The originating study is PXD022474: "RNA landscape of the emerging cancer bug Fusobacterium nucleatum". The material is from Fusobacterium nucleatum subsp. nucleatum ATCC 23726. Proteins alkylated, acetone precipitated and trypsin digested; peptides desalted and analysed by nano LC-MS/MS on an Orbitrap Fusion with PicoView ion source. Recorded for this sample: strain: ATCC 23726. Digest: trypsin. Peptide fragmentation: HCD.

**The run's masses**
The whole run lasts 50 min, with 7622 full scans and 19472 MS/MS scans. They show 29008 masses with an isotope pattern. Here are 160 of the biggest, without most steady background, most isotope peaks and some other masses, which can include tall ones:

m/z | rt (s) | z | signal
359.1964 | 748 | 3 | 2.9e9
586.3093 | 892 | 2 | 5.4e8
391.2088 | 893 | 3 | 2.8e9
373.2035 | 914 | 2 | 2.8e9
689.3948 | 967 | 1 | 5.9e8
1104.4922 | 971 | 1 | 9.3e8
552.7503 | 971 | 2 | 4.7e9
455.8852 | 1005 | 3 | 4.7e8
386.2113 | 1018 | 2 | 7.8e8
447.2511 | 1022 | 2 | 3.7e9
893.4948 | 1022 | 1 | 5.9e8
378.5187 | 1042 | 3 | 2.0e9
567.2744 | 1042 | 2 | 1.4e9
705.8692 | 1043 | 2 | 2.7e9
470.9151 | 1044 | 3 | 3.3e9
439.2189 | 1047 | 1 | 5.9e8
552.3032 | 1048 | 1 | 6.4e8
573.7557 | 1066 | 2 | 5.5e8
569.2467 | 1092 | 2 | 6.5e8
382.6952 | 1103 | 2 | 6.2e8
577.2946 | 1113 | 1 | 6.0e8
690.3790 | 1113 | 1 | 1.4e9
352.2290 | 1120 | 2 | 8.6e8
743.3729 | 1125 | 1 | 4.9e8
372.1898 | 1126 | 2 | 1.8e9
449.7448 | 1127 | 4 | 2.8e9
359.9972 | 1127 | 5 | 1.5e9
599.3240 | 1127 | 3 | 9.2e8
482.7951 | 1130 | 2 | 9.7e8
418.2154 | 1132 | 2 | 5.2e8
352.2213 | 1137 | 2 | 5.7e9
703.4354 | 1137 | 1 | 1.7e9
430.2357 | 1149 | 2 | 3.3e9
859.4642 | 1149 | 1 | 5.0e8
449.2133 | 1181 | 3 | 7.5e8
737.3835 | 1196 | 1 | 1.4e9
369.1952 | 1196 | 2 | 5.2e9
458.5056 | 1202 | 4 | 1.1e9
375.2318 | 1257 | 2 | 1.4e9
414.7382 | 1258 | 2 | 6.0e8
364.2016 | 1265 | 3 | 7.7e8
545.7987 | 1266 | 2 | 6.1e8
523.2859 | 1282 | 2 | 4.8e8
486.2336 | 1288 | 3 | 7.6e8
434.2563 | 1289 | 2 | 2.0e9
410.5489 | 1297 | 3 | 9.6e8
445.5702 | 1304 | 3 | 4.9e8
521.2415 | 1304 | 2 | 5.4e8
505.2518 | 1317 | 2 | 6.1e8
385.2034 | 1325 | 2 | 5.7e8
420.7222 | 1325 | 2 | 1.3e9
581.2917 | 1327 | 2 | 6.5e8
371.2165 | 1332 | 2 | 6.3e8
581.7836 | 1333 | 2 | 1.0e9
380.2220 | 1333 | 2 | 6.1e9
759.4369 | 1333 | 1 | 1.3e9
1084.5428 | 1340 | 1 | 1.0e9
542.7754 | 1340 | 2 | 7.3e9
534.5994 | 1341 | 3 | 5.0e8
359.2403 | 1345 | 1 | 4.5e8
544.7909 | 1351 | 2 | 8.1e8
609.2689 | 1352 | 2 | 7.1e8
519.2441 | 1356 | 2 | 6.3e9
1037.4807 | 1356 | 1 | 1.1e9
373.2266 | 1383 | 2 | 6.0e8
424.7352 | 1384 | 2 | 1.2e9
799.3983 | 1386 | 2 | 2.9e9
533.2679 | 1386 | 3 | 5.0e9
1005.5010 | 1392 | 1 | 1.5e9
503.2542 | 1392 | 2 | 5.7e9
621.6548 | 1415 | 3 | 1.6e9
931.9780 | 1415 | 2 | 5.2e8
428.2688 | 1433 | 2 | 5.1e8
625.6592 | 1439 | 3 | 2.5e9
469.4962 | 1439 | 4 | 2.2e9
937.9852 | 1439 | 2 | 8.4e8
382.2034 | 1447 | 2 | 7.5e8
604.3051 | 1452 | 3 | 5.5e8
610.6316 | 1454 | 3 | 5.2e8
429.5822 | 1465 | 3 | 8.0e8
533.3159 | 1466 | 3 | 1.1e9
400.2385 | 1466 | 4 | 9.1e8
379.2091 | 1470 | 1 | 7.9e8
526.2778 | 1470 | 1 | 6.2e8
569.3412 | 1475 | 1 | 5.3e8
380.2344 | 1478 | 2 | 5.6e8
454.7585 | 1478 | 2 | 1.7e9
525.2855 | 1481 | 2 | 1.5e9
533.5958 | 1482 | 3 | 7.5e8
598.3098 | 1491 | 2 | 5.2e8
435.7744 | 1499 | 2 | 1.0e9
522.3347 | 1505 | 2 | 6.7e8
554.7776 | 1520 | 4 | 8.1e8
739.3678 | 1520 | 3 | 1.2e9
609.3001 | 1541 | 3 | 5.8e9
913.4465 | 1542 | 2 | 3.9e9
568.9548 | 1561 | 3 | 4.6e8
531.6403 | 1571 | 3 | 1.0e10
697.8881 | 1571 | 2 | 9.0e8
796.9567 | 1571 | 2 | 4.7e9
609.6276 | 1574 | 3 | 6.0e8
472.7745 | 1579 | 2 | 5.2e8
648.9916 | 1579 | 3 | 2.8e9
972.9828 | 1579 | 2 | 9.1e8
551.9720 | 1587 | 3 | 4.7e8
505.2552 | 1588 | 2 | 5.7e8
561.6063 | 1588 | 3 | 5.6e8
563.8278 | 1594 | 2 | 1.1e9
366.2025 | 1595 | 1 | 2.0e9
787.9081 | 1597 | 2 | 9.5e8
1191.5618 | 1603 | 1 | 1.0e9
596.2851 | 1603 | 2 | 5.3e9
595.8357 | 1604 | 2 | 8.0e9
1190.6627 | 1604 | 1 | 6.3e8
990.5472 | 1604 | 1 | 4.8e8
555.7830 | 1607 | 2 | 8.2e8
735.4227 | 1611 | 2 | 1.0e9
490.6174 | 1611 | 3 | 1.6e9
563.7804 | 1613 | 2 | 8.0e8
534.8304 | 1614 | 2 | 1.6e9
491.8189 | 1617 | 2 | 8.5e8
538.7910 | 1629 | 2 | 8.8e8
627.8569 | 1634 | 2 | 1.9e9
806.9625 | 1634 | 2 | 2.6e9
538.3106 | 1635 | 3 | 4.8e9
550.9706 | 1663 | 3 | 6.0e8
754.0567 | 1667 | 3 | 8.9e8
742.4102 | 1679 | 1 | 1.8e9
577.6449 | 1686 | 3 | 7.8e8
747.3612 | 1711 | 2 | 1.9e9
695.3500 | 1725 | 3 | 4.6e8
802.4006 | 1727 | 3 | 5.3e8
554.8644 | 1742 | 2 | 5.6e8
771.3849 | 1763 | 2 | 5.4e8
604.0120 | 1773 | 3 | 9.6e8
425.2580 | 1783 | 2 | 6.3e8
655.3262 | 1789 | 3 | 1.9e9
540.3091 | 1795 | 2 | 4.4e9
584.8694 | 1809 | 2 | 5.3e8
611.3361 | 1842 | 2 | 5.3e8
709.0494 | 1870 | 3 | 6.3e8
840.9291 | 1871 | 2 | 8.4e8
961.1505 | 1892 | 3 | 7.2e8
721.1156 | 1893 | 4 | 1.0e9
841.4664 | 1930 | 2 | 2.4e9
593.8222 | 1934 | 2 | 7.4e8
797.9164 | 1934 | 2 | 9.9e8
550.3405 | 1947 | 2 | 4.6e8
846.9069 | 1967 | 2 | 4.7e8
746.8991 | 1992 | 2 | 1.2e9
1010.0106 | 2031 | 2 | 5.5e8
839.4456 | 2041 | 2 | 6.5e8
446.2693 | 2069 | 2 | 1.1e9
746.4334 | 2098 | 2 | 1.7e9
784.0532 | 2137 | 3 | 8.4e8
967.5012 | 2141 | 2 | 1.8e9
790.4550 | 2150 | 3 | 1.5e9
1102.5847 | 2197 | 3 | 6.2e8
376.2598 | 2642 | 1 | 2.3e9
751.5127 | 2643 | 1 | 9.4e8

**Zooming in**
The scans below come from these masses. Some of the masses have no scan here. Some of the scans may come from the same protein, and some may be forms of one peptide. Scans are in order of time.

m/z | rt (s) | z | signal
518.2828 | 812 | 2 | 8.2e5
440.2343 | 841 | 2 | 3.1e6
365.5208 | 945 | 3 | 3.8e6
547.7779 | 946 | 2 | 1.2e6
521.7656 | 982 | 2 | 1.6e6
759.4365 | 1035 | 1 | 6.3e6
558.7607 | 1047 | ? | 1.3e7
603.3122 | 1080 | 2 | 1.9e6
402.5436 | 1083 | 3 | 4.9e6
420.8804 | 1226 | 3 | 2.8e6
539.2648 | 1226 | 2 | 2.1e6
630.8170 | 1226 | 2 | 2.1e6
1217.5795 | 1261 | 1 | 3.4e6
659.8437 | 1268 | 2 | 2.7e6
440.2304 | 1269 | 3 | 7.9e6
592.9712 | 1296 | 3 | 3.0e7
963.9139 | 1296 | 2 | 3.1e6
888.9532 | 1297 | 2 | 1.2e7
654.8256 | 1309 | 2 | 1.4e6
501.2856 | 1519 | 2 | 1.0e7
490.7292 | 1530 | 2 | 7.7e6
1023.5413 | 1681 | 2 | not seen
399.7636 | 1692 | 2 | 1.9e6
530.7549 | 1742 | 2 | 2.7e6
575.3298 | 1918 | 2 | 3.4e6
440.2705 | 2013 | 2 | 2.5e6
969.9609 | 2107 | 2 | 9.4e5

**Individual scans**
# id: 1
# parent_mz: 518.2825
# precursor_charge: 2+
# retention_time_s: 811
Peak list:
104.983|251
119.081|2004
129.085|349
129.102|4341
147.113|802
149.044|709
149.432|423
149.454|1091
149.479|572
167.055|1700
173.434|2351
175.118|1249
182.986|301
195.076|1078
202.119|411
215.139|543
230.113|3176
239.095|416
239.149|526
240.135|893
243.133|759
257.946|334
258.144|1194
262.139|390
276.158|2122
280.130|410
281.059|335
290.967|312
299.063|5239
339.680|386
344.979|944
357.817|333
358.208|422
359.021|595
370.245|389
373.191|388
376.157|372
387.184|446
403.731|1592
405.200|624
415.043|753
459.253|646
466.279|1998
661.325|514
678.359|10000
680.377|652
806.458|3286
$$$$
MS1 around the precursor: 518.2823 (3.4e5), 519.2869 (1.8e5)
Fragment assignments:
y(1)	175.118
a(2)	202.119
b(2)	230.113
y(5)++	339.680
b(3)	358.208
y(6)++	403.731
y(7)-NH3++	459.253
y(3)	466.279
y(5)-NH3	661.325
y(5)	678.359
y(6)	806.458
Top hit: TQKPDYKR (confidence 0.85)
Source protein: Putative K(+)-stimulated pyrophosphate-energized sodium pump (hppA, Q8RHJ2)

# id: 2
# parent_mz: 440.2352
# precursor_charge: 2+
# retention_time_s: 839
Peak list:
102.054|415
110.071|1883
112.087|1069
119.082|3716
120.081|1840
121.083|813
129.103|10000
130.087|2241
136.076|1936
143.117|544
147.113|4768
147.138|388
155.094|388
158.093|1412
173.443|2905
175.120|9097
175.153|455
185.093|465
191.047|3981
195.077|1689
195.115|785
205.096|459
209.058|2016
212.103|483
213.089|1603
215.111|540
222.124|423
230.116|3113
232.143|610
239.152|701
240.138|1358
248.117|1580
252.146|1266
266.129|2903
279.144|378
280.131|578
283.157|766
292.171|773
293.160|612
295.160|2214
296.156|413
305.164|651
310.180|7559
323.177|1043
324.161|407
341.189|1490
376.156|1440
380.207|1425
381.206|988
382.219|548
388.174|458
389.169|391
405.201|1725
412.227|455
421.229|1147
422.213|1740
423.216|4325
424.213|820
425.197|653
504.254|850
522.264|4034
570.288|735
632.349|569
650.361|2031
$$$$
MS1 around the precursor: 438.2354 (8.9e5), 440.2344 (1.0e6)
Against scan 1, the neutral mass is about 156.09 Da lighter. Shared peaks include scan 1's b(2). Moved by the same mass: that scan's y(3) to 310.180 (y(2) here), y(5) to 522.264 (y(4) here), y(6) to 650.361 (y(5) here).
Fragment assignments:
y(1)-H2O	129.103
y(1)-NH3	130.087
immonium Y	136.076
y(1)	147.113
b(2)-H2O	212.103
b(2)-NH3	213.089
b(2)	230.116
y(2)-H2O	292.171
y(2)	310.180
b(3)-NH3	341.189
internal PDY	376.156
y(6)-NH3++	381.206
y(3)	425.197
y(4)-H2O	504.254
y(4)	522.264
b(5)	570.288
y(5)-H2O	632.349
y(5)	650.361
Top hit: TQKPDYK (confidence 0.85)
Source protein: Putative K(+)-stimulated pyrophosphate-energized sodium pump (hppA, Q8RHJ2)

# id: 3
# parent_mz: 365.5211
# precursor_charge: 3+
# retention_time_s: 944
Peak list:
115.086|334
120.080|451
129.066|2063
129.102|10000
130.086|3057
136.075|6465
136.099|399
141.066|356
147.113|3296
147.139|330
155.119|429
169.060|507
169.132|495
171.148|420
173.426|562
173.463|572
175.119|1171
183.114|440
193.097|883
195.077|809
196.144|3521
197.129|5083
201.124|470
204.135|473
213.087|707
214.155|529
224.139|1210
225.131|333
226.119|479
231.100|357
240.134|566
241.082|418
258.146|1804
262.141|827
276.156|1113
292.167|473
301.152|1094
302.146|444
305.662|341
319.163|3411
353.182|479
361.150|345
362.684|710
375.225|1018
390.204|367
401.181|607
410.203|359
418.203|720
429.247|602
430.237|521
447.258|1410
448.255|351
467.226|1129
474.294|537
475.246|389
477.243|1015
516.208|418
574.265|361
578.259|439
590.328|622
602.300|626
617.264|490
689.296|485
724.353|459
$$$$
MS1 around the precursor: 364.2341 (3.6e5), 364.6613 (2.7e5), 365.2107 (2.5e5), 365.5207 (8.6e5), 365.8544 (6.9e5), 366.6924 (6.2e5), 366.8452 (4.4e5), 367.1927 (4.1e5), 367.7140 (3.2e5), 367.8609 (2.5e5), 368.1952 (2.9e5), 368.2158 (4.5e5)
Fragment assignments:
y(1)-H2O	129.102
y(1)-NH3	130.086
immonium Y	136.075
y(1)	147.113
a(2)	214.155
b(2)-H2O	224.139
y(2)	262.141
y(3)-H2O	301.152
y(5)++	305.662
y(3)	319.163
b(3)-H2O	353.182
y(7)++	362.684
b(4)-H2O	410.203
y(8)-H2O++	418.203
y(4)-H2O	429.247
y(4)-NH3	430.237
y(4)	447.258
b(5)-H2O	467.226
y(7)	724.353
Top hit: QIEGGYKGDK (confidence 0.99)
Source protein: Putative K(+)-stimulated pyrophosphate-energized sodium pump (hppA, Q8RHJ2)

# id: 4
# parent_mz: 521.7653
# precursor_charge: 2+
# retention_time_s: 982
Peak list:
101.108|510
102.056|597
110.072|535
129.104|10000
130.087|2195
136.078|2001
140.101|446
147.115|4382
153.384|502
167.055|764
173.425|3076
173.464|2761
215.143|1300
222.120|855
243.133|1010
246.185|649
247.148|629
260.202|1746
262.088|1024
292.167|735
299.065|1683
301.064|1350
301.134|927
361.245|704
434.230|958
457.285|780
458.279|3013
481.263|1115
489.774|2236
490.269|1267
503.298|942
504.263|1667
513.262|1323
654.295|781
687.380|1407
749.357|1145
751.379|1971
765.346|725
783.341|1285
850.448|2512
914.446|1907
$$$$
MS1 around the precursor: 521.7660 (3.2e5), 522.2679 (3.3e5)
Fragment assignments:
a(1)	101.108
immonium E	102.056
y(1)-H2O	129.104
y(1)-NH3	130.087
immonium Y	136.078
y(1)	147.115
y(2)	260.202
b(2)	292.167
y(3)	361.245
prec-CH4SO++	489.774
prec-NH3++	513.262
y(6)-CH4SO	687.380
y(6)	751.379
b(6)-H2O	765.346
b(6)	783.341
y(7)	914.446
Top hit: KYNM[Oxidation]ETIK (confidence 0.99)
Source protein: Polysaccharide deacetylase (HMPREF0397_2065, D5RFT0)

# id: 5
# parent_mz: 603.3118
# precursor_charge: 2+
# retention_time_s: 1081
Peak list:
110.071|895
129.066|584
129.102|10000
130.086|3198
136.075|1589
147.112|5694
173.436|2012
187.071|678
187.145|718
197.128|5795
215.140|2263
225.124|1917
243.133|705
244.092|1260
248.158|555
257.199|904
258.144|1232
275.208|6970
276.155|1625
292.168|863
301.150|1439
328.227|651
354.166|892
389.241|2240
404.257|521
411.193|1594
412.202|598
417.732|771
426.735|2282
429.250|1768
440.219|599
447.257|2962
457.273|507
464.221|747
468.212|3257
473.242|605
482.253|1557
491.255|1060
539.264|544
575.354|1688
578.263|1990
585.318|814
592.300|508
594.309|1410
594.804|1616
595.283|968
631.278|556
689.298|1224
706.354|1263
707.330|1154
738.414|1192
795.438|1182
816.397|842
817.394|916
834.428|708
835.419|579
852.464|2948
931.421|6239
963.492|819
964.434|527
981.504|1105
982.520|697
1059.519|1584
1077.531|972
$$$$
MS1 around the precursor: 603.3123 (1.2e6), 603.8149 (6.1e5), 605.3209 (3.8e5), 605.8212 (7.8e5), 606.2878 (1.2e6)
Fragment assignments:
y(1)-H2O	129.102
y(1)-NH3	130.086
immonium Y	136.075
y(1)	147.112
internal EG	187.071
a(2)	197.128
b(2)	225.124
internal EGG	244.092
y(2)-H2O	257.199
y(2)	275.208
internal YK	292.168
internal KGD	301.150
b(3)	354.166
b(4)	411.193
y(8)-H2O++	417.732
y(8)++	426.735
y(4)-H2O	429.250
a(5)	440.219
y(4)	447.257
b(5)	468.212
y(9)-H2O++	482.253
y(9)++	491.255
y(5)	575.354
prec-H2O++	594.309
prec-NH3++	594.804
b(6)	631.278
y(6)	738.414
y(7)	795.438
b(8)	816.397
y(8)	852.464
b(9)	931.421
y(9)-H2O	963.492
y(9)	981.504
b(10)	1059.519
Top hit: [Gln->pyro-Glu]-QIEGGYKGDKK (confidence 0.99)
Source protein: Putative K(+)-stimulated pyrophosphate-energized sodium pump (hppA, Q8RHJ2)

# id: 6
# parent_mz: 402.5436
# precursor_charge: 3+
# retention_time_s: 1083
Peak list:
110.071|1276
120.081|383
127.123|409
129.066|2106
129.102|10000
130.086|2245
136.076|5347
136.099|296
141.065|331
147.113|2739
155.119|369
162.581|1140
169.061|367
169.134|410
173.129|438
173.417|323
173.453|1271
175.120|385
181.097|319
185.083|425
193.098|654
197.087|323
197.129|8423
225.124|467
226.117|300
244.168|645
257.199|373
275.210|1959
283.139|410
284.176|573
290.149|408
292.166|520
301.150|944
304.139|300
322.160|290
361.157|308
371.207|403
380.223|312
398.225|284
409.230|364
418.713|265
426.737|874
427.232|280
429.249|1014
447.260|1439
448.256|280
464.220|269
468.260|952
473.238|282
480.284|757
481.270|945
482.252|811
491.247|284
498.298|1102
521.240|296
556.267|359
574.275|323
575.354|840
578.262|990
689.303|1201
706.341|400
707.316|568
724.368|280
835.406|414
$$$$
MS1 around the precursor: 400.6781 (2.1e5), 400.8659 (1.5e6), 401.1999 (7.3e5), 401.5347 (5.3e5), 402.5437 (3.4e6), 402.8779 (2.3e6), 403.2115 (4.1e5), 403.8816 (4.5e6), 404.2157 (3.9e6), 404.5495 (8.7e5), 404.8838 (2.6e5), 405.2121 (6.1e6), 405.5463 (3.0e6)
Same neutral mass as scan 5, at another charge and at about the same time. The peaks in common include that scan's b(2), y(1), y(2), y(4), y(5), y(8)++ and y(9)++.
Fragment assignments:
y(1)-H2O	129.102
y(1)-NH3	130.086
immonium Y	136.076
y(1)	147.113
a(2)	197.129
b(2)	225.124
y(2)-H2O	257.199
y(2)	275.210
internal YK	292.166
internal KGD	301.150
y(7)++	398.225
y(8)++	426.737
y(4)-H2O	429.249
y(4)	447.260
internal YKGD	464.220
y(9)-H2O++	482.252
y(9)++	491.247
y(5)	575.354
Top hit: [Gln->pyro-Glu]-QIEGGYKGDKK (confidence 0.99)
Source protein: Putative K(+)-stimulated pyrophosphate-energized sodium pump (hppA, Q8RHJ2)

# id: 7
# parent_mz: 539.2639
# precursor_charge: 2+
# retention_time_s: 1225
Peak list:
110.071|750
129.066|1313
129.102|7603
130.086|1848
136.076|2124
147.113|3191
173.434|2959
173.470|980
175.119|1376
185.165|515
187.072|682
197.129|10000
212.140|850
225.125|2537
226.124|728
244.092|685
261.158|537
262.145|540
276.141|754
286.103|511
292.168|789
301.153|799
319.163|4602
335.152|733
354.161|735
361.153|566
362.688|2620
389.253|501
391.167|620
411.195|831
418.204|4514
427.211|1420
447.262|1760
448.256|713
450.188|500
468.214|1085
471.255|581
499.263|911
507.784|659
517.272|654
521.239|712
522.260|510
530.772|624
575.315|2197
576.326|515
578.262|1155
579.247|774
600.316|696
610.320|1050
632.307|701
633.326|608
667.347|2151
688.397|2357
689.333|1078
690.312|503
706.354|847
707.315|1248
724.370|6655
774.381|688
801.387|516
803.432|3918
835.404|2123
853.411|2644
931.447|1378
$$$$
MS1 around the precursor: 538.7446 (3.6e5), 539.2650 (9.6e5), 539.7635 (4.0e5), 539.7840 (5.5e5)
Against scan 3, the neutral mass is about 17.03 Da lighter. The peaks in common include scan 3's y(1), y(2), y(3), y(4), y(7) and y(7)++.
Fragment assignments:
y(1)-H2O	129.102
y(1)-NH3	130.086
immonium Y	136.076
y(1)	147.113
internal EG	187.072
a(2)	197.129
b(2)	225.125
y(2)	262.145
internal YK	292.168
y(3)-H2O	301.153
y(3)	319.163
b(3)	354.161
y(7)++	362.688
b(4)	411.195
y(8)-H2O++	418.204
y(8)++	427.211
y(4)	447.262
b(5)	468.214
y(5)	610.320
y(6)	667.347
y(7)-H2O	706.354
y(7)	724.370
y(8)-H2O	835.404
y(8)	853.411
Top hit: [Gln->pyro-Glu]-QIEGGYKGDK (confidence 0.99)
Source protein: Putative K(+)-stimulated pyrophosphate-energized sodium pump (hppA, Q8RHJ2)

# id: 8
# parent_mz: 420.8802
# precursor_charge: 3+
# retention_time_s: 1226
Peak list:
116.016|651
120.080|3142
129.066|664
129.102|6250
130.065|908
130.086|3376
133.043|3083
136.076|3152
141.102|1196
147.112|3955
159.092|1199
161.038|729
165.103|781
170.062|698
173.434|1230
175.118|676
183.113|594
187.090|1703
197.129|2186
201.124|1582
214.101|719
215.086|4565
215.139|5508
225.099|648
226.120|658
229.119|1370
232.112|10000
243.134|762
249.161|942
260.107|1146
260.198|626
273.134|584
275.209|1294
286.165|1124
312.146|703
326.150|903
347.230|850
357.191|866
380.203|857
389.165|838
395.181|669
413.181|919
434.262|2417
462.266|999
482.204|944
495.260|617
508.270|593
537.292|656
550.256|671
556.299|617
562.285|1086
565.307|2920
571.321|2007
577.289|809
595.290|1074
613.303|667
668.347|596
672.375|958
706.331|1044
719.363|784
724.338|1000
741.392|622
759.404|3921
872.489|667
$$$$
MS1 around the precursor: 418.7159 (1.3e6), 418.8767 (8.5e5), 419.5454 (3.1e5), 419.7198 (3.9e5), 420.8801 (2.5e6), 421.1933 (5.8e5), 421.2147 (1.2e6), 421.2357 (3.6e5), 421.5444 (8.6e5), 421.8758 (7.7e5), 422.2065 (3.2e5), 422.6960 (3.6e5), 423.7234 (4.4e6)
Fragment assignments:
y(1)-H2O	129.102
y(1)-NH3	130.086
a(1)	133.043
y(1)	147.112
a(2)	232.112
b(2)	260.107
y(2)	260.198
y(5)++	286.165
y(3)	347.230
y(7)++	380.203
internal STHS	413.181
y(4)	434.262
y(5)	571.321
y(6)	672.375
y(7)-H2O	741.392
y(7)	759.404
y(8)	872.489
Top hit: C[Carbamidomethyl]VEISTHSSLK (confidence 0.99)
Source protein: Putative K(+)-stimulated pyrophosphate-energized sodium pump (hppA, Q8RHJ2)

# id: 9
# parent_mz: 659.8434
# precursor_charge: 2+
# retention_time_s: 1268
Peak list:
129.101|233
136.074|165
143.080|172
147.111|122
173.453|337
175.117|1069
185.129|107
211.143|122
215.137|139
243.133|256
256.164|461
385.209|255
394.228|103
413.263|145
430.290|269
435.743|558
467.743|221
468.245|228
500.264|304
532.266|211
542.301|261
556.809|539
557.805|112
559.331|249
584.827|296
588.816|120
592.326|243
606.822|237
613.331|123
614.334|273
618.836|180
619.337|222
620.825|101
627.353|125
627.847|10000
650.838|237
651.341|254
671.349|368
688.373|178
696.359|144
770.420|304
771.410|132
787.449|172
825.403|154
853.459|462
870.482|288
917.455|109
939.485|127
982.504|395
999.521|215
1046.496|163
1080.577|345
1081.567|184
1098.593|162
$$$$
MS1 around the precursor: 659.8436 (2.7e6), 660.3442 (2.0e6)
Fragment assignments:
b(2)	143.080
y(1)	175.117
b(3)	256.164
b(4)	385.209
y(6)++	394.228
y(3)-NH3	413.263
y(3)	430.290
y(7)-CH4SO++	435.743
y(7)++	467.743
b(5)-CH4SO	468.245
y(8)-CH4SO++	500.264
y(8)++	532.266
y(4)-NH3	542.301
y(9)-CH4SO++	556.809
y(4)	559.331
y(9)++	588.816
prec-CH4SO++	627.847
prec-H2O++	650.838
prec-NH3++	651.341
y(5)-NH3	671.349
y(5)	688.373
b(7)-CH4SO	696.359
y(6)-NH3	770.420
y(6)	787.449
b(8)-CH4SO	825.403
y(7)-CH4SO	870.482
y(7)-NH3	917.455
y(8)-CH4SO	999.521
y(8)-NH3	1046.496
b(10)-CH4SO	1080.577
Top hit: AAIEM[Oxidation]VEEVRR (confidence 0.99)
Source protein: Putative K(+)-stimulated pyrophosphate-energized sodium pump (hppA, Q8RHJ2)

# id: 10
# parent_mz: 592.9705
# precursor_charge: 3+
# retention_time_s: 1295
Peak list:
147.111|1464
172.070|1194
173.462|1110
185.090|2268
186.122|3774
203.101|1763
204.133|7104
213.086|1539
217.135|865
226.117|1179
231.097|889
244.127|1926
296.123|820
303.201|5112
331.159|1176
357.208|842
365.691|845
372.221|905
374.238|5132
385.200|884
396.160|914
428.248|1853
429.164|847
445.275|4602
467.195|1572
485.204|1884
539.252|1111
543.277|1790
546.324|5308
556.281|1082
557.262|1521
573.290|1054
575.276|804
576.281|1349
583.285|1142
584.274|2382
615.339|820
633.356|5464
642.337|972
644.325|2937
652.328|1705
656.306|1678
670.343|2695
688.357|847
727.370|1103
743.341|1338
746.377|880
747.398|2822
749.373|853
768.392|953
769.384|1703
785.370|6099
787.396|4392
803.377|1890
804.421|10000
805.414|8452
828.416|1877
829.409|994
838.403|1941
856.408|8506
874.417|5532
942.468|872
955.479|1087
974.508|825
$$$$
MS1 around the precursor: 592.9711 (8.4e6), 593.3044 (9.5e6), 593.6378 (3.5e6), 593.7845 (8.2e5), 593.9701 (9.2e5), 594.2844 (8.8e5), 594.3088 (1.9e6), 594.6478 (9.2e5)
Fragment assignments:
y(1)	147.111
internal GN	172.070
y(2)-H2O	186.122
a(2)	203.101
y(2)	204.133
b(2)-H2O	213.086
b(2)	231.097
internal DK	244.127
y(3)	303.201
internal STAA	331.159
y(4)-NH3	357.208
y(8)-NH3++	365.691
y(4)	374.238
y(5)-NH3	428.248
b(4)-H2O	429.164
y(5)	445.275
y(6)	546.324
b(5)-H2O	557.262
y(7)-H2O	615.339
y(7)	633.356
b(6)-H2O	670.343
b(6)	688.357
y(8)	747.398
b(7)-H2O	785.370
b(16)++	787.396
b(7)	803.377
y(9)	804.421
b(8)-H2O	856.408
b(8)	874.417
b(9)-H2O	955.479
Top hit: ETTDKLDAVGNSTAAVGK (confidence 0.99)
Source protein: Putative K(+)-stimulated pyrophosphate-energized sodium pump (hppA, Q8RHJ2)

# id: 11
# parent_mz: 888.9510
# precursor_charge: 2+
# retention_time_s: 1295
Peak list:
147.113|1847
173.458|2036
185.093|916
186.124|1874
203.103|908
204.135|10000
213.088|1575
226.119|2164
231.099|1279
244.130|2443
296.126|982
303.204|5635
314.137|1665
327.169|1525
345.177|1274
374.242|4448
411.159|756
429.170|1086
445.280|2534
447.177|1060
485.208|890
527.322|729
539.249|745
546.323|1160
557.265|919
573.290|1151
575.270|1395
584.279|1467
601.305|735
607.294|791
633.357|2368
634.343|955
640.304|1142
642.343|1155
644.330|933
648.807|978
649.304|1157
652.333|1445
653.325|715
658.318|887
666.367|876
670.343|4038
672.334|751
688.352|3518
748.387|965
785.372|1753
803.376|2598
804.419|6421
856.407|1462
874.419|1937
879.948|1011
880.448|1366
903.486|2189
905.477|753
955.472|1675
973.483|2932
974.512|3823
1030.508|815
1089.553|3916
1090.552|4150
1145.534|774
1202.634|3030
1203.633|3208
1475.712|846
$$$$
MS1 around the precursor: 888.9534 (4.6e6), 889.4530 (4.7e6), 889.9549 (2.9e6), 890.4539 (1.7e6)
Same neutral mass as scan 10, at another charge and at about the same time. Recurring here: that scan's y(1), y(2), y(3), y(4), y(5), y(6), y(7) and y(9).
Fragment assignments:
y(1)	147.113
y(2)-H2O	186.124
a(2)	203.103
y(2)	204.135
b(2)-H2O	213.088
b(2)	231.099
internal DK	244.130
y(3)	303.204
b(3)-H2O	314.137
internal TDK-H2O	327.169
internal TDK	345.177
y(4)	374.242
b(4)-H2O	429.170
y(5)	445.280
b(4)	447.177
y(6)	546.323
b(5)-H2O	557.265
b(5)	575.270
b(12)-H2O++	607.294
y(7)	633.357
b(6)-H2O	670.343
b(6)	688.352
b(7)-H2O	785.372
b(7)	803.376
y(9)	804.419
b(8)-H2O	856.407
b(8)	874.419
prec-H2O++	879.948
prec-NH3++	880.448
y(10)	903.486
b(9)-H2O	955.472
b(9)	973.483
y(11)	974.512
b(10)	1030.508
y(12)	1089.553
y(12) isotope	1090.552
y(13)	1202.634
y(13) isotope	1203.633
Top hit: ETTDKLDAVGNSTAAVGK (confidence 0.99)
Source protein: Putative K(+)-stimulated pyrophosphate-energized sodium pump (hppA, Q8RHJ2)

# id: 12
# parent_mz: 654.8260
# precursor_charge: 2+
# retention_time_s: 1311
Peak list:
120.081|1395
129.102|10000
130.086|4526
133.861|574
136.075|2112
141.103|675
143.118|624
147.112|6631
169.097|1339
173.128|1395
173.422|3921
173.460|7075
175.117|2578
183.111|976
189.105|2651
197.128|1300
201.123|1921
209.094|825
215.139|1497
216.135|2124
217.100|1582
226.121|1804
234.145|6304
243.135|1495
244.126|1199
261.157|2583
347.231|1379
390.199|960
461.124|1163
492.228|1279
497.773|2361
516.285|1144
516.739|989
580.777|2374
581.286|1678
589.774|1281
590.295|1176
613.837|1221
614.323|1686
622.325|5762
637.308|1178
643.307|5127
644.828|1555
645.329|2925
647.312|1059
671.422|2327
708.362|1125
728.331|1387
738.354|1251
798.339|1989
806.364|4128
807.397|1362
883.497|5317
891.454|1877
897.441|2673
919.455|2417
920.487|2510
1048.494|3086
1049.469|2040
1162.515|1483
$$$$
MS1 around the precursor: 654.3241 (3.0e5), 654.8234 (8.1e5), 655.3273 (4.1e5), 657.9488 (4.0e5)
Fragment assignments:
y(1)-H2O	129.102
y(1)-NH3	130.086
immonium Y	136.075
y(1)	147.112
y(2)-NH3	244.126
y(2)	261.157
y(3)	390.199
b(5)	643.307
b(6)	806.364
a(7)	891.454
b(7)	919.455
b(8)	1048.494
b(9)	1162.515
Top hit: RIEEDYLENK (confidence 0.98)
Source protein: Polysaccharide deacetylase (HMPREF0397_2065, D5RFT0)

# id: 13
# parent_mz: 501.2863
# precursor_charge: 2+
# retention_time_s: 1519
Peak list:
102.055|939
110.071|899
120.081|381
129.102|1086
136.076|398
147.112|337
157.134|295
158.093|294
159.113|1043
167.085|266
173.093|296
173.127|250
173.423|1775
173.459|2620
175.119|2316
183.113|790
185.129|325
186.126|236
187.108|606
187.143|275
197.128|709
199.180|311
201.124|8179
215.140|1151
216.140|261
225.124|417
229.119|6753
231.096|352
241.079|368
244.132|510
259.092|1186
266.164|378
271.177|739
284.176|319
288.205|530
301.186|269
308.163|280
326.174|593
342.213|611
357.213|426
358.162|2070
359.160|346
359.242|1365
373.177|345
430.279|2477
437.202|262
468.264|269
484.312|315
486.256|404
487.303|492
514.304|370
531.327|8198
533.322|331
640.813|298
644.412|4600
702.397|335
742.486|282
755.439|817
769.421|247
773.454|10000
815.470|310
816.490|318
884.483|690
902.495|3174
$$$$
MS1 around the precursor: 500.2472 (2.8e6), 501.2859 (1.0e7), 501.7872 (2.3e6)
Fragment assignments:
immonium E	102.055
internal AI-CO	157.134
y(1)-NH3	158.093
internal TA	173.093
y(1)	175.119
internal AI	185.129
internal IT-CO	187.143
internal IT-H2O	197.128
a(2)	201.124
internal IT	215.140
b(2)	229.119
internal EE-CO	231.096
internal TAA	244.132
internal EE	259.092
y(5)++	266.164
y(2)-NH3	271.177
y(2)	288.205
y(3)-NH3	342.213
internal ITAA	357.213
b(3)	358.162
y(3)	359.242
y(4)	430.279
y(5)-NH3	514.304
y(5)	531.327
y(6)	644.412
y(7)-H2O	755.439
y(7)	773.454
y(8)-H2O	884.483
y(8)	902.495
Top hit: VEEITAAIR (confidence 0.99)
Source protein: Putative K(+)-stimulated pyrophosphate-energized sodium pump (hppA, Q8RHJ2)

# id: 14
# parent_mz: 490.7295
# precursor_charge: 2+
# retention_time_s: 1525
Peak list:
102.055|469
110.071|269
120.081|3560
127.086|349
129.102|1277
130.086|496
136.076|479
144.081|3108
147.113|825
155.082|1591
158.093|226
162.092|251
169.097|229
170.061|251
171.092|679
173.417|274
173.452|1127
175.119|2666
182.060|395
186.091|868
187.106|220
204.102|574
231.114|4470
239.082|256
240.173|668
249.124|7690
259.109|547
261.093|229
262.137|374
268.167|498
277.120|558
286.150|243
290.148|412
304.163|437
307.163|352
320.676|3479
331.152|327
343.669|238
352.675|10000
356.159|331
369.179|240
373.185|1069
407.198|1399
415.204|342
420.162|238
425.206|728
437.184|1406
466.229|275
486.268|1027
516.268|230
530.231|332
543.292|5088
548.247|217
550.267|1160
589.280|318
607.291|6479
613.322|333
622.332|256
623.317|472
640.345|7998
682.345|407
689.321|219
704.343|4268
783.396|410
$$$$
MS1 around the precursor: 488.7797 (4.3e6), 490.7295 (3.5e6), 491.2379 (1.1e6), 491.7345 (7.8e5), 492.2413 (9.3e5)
Fragment assignments:
a(1)	102.055
immonium F	120.081
internal PG-CO	127.086
internal PG	155.082
y(1)-NH3	158.093
y(1)	175.119
a(2)	249.124
b(2)-H2O	259.109
internal PGI	268.167
b(2)	277.120
y(2)	290.148
y(6)-CH4SO++	320.676
y(6)-H2O++	343.669
y(6)++	352.675
b(3)-H2O	356.159
y(3)-CH4SO	373.185
internal PGIM[Oxidation]	415.204
y(3)	437.184
y(4)-CH4SO	486.268
internal PGIM[Oxidation]D	530.231
y(5)-CH4SO	543.292
y(4)	550.267
y(5)-H2O	589.280
y(5)	607.291
y(6)-CH4SO	640.345
y(6)	704.343
Top hit: EFPGIM[Oxidation]DR (confidence 0.99)
Source protein: Putative K(+)-stimulated pyrophosphate-energized sodium pump (hppA, Q8RHJ2)

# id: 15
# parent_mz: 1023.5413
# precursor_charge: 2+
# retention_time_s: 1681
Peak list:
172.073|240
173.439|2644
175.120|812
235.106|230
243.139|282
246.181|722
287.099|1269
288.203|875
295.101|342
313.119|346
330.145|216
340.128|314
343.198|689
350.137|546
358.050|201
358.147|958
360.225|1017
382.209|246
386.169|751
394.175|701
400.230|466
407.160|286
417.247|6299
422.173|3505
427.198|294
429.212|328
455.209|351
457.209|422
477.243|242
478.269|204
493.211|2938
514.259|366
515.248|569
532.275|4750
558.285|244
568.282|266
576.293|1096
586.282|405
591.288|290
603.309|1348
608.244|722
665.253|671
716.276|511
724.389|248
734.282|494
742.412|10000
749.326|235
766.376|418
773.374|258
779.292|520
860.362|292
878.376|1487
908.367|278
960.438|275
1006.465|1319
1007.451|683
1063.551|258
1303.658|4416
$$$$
Fragment assignments:
y(1)	175.120
y(2)	288.203
internal AYD	350.137
y(3)	417.247
y(4)-H2O	514.259
y(4)-NH3	515.248
y(4)	532.275
y(6)	766.376
y(9)	1063.551
Top hit: ILISPNGC[Carbamidomethyl]KTPVAYDEIR (confidence 0.30)
Source protein: Oxidoreductase (DNF10_04355, A0A323TW96), if the peptide is right

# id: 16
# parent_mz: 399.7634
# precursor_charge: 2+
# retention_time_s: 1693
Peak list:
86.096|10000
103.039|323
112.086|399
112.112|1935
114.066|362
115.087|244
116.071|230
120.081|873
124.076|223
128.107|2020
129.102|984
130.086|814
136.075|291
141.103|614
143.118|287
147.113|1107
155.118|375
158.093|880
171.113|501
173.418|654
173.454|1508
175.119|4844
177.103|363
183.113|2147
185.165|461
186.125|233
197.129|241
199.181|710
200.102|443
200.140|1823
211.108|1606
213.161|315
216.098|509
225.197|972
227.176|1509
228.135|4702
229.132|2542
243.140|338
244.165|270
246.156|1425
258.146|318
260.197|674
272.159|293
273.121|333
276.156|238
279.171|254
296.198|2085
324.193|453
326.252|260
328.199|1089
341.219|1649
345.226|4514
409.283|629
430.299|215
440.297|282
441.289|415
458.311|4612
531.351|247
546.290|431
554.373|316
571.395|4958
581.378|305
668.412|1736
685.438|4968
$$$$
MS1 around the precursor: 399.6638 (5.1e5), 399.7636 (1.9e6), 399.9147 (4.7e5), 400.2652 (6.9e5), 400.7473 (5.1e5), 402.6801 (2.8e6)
Fragment assignments:
immonium L/I	86.096
immonium R-NH3	112.086
internal VA-CO	143.118
y(1)-NH3	158.093
internal VA	171.113
y(1)	175.119
internal LV-CO	185.165
internal LL-CO	199.181
a(2)	200.140
b(2)-NH3	211.108
internal LV	213.161
internal LL	227.176
b(2)	228.135
y(2)-NH3	229.132
y(2)	246.156
b(3)-NH3	324.193
y(3)-NH3	328.199
b(3)	341.219
y(3)	345.226
y(4)-H2O	440.297
y(4)	458.311
y(5)-NH3	554.373
y(5)	571.395
y(6)-NH3	668.412
y(6)	685.438
Top hit: INLLVAR (confidence 0.99)
Source protein: Polysaccharide deacetylase (HMPREF0397_2065, D5RFT0)

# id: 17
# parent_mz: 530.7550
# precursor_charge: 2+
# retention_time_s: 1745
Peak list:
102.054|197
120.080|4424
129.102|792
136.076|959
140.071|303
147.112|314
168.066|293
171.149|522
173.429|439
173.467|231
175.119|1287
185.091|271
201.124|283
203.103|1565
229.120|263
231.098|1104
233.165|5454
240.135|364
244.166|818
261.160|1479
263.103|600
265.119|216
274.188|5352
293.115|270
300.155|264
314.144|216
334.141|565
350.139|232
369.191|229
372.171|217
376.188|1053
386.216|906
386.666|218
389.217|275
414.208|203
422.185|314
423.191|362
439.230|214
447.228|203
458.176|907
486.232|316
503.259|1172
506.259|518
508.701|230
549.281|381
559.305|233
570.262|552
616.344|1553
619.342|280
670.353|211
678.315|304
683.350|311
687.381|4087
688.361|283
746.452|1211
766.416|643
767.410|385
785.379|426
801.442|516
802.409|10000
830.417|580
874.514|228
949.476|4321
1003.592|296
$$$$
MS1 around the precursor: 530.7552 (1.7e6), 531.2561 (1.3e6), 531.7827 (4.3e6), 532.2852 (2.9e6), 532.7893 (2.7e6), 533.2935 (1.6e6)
Fragment assignments:
immonium E	102.054
immonium F	120.080
y(1)-H2O	129.102
y(1)	147.112
a(2)	203.103
b(2)	231.098
y(3)	423.191
y(4)	570.262
y(5)	683.350
y(6)-CH4SO	766.416
y(6)	830.417
Top hit: TEFLFM[Oxidation]EK (confidence 0.90)
Source protein: Phosphoenolpyruvate-protein phosphotransferase (ptsP, D5RFR8)

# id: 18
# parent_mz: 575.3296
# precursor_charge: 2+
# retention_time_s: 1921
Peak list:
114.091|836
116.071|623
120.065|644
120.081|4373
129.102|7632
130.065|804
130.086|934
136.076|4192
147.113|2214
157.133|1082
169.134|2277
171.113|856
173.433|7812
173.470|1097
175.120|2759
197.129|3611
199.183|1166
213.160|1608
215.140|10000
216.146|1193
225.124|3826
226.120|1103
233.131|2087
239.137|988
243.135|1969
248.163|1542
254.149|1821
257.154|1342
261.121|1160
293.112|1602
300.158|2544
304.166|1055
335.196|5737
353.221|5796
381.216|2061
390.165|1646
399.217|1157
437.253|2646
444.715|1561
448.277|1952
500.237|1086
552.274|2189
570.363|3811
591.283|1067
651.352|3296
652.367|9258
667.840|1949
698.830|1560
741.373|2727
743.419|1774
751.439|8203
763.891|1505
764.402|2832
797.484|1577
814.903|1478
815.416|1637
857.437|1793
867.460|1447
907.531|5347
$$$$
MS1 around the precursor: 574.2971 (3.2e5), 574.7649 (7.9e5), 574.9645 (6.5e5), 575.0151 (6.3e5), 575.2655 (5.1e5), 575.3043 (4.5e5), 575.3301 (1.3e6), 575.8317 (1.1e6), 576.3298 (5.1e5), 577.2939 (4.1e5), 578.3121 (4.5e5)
Fragment assignments:
immonium F	120.081
y(1)-H2O	129.102
y(1)-NH3	130.086
y(1)	147.113
a(2)	215.140
b(2)-H2O	225.124
b(2)	243.135
y(2)	248.163
b(3)	300.158
internal VGF	304.166
y(3)	335.196
b(4)-H2O	381.216
b(4)	399.217
y(4)	448.277
y(6)	652.367
y(7)	751.439
y(9)	907.531
Top hit: ELGVVGFISTK (confidence 0.99)
Source protein: Polysaccharide deacetylase (HMPREF0397_2065, D5RFT0)

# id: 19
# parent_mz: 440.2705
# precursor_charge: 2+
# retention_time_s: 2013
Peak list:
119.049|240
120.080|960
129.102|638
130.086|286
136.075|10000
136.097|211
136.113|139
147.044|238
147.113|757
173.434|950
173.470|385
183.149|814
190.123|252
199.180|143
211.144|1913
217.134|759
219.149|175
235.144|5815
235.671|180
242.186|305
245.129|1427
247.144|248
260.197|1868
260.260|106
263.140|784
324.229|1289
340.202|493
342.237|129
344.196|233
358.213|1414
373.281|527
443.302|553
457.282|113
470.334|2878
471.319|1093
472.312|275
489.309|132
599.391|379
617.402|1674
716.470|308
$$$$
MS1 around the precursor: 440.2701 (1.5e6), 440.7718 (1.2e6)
Fragment assignments:
immonium F	120.080
y(1)-H2O	129.102
y(1)-NH3	130.086
immonium Y	136.075
y(1)	147.113
internal PL-CO	183.149
internal PL	211.144
internal VF-CO	219.149
a(2)	235.144
y(4)++	235.671
y(2)-H2O	242.186
b(2)-H2O	245.129
internal VF	247.144
y(2)	260.197
b(2)	263.140
internal PLL	324.229
internal VFP	344.196
internal FPL	358.213
y(3)	373.281
internal VFPL	457.282
y(4)	470.334
y(5)	617.402
y(6)	716.470
Top hit: YVFPLLK (confidence 0.99)
Source protein: Polysaccharide deacetylase (HMPREF0397_2065, D5RFT0)

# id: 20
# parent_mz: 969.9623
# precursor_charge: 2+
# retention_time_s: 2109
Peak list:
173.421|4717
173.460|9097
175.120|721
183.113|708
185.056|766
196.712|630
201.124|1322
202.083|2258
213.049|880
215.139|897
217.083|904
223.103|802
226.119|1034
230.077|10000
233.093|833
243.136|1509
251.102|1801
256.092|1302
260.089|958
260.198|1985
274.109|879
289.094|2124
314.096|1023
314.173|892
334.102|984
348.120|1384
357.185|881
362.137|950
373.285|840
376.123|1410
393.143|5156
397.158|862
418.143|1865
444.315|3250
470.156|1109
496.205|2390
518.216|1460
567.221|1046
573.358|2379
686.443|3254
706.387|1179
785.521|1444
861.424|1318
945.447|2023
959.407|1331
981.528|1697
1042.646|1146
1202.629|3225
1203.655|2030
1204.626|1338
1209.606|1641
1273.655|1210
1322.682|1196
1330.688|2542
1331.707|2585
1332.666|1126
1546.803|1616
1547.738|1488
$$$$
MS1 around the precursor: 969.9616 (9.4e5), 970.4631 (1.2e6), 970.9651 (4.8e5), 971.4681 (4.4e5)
Fragment assignments:
a(2)	202.083
b(2)-NH3	213.049
b(2)	230.077
y(2)	260.198
internal GAC[Carbamidomethyl]	289.094
internal LEA	314.173
y(3)	373.285
b(3)	393.143
internal C[Carbamidomethyl]QE	418.143
y(4)	444.315
y(5)	573.358
y(6)	686.443
y(7)	785.521
y(10)	1202.629
y(12)	1330.688
y(14)	1546.803
Top hit: NDYSEGAC[Carbamidomethyl]QEVLEALIK (confidence 0.99)
Source protein: Beta-eliminating lyase (ltaE, D5RDS2)

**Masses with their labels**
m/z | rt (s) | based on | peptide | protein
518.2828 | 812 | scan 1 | TQKPDYKR | hppA
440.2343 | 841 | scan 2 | TQKPDYK | hppA
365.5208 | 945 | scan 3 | QIEGGYKGDK | hppA
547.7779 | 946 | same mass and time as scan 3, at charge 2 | QIEGGYKGDK | hppA
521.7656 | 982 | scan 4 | KYNM[Oxidation]ETIK | Polysaccharide deacetylase (D5RFT0)
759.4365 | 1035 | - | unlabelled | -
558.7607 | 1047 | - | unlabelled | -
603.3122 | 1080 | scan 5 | [Gln->pyro-Glu]-QIEGGYKGDKK | hppA
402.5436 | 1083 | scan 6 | [Gln->pyro-Glu]-QIEGGYKGDKK | hppA
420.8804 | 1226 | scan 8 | C[Carbamidomethyl]VEISTHSSLK | hppA
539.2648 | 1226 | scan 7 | [Gln->pyro-Glu]-QIEGGYKGDK | hppA
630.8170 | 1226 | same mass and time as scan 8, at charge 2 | C[Carbamidomethyl]VEISTHSSLK | hppA
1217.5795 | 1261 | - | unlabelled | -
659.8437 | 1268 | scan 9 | AAIEM[Oxidation]VEEVRR | hppA
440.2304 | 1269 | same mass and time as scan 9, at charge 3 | AAIEM[Oxidation]VEEVRR | hppA
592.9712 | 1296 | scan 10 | ETTDKLDAVGNSTAAVGK | hppA
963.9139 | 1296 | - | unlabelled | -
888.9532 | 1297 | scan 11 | ETTDKLDAVGNSTAAVGK | hppA
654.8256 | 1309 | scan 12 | RIEEDYLENK | Polysaccharide deacetylase (D5RFT0)
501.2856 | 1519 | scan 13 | VEEITAAIR | hppA
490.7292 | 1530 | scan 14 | EFPGIM[Oxidation]DR | hppA
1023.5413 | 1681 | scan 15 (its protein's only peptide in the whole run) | ILISPNGC[Carbamidomethyl]KTPVAYDEIR (only a guess) | Oxidoreductase (A0A323TW96), if the peptide is right (rests on one peptide)
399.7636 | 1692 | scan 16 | INLLVAR | Polysaccharide deacetylase (D5RFT0)
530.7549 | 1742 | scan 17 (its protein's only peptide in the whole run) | TEFLFM[Oxidation]EK | ptsP (rests on one peptide)
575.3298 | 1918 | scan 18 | ELGVVGFISTK | Polysaccharide deacetylase (D5RFT0)
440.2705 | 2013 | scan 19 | YVFPLLK | Polysaccharide deacetylase (D5RFT0)
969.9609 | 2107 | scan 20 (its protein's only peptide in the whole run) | NDYSEGAC[Carbamidomethyl]QEVLEALIK | ltaE (rests on one peptide)

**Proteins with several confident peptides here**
- Scans 1, 2, 3, 5, 6, 7, 8, 9, 10, 11, 13 and 14: 9 peptides of Putative K(+)-stimulated pyrophosphate-energized sodium pump (hppA, Q8RHJ2). These scans cover residues 39-47, 437-454, 518-528, 532-558 and 613-623 of its 671 residues.
- Scans 4, 12, 16, 18 and 19: 5 peptides of Polysaccharide deacetylase (HMPREF0397_2065, D5RFT0). These scans cover residues 58-65, 93-99, 274-283, 314-324 and 352-358 of its 370 residues.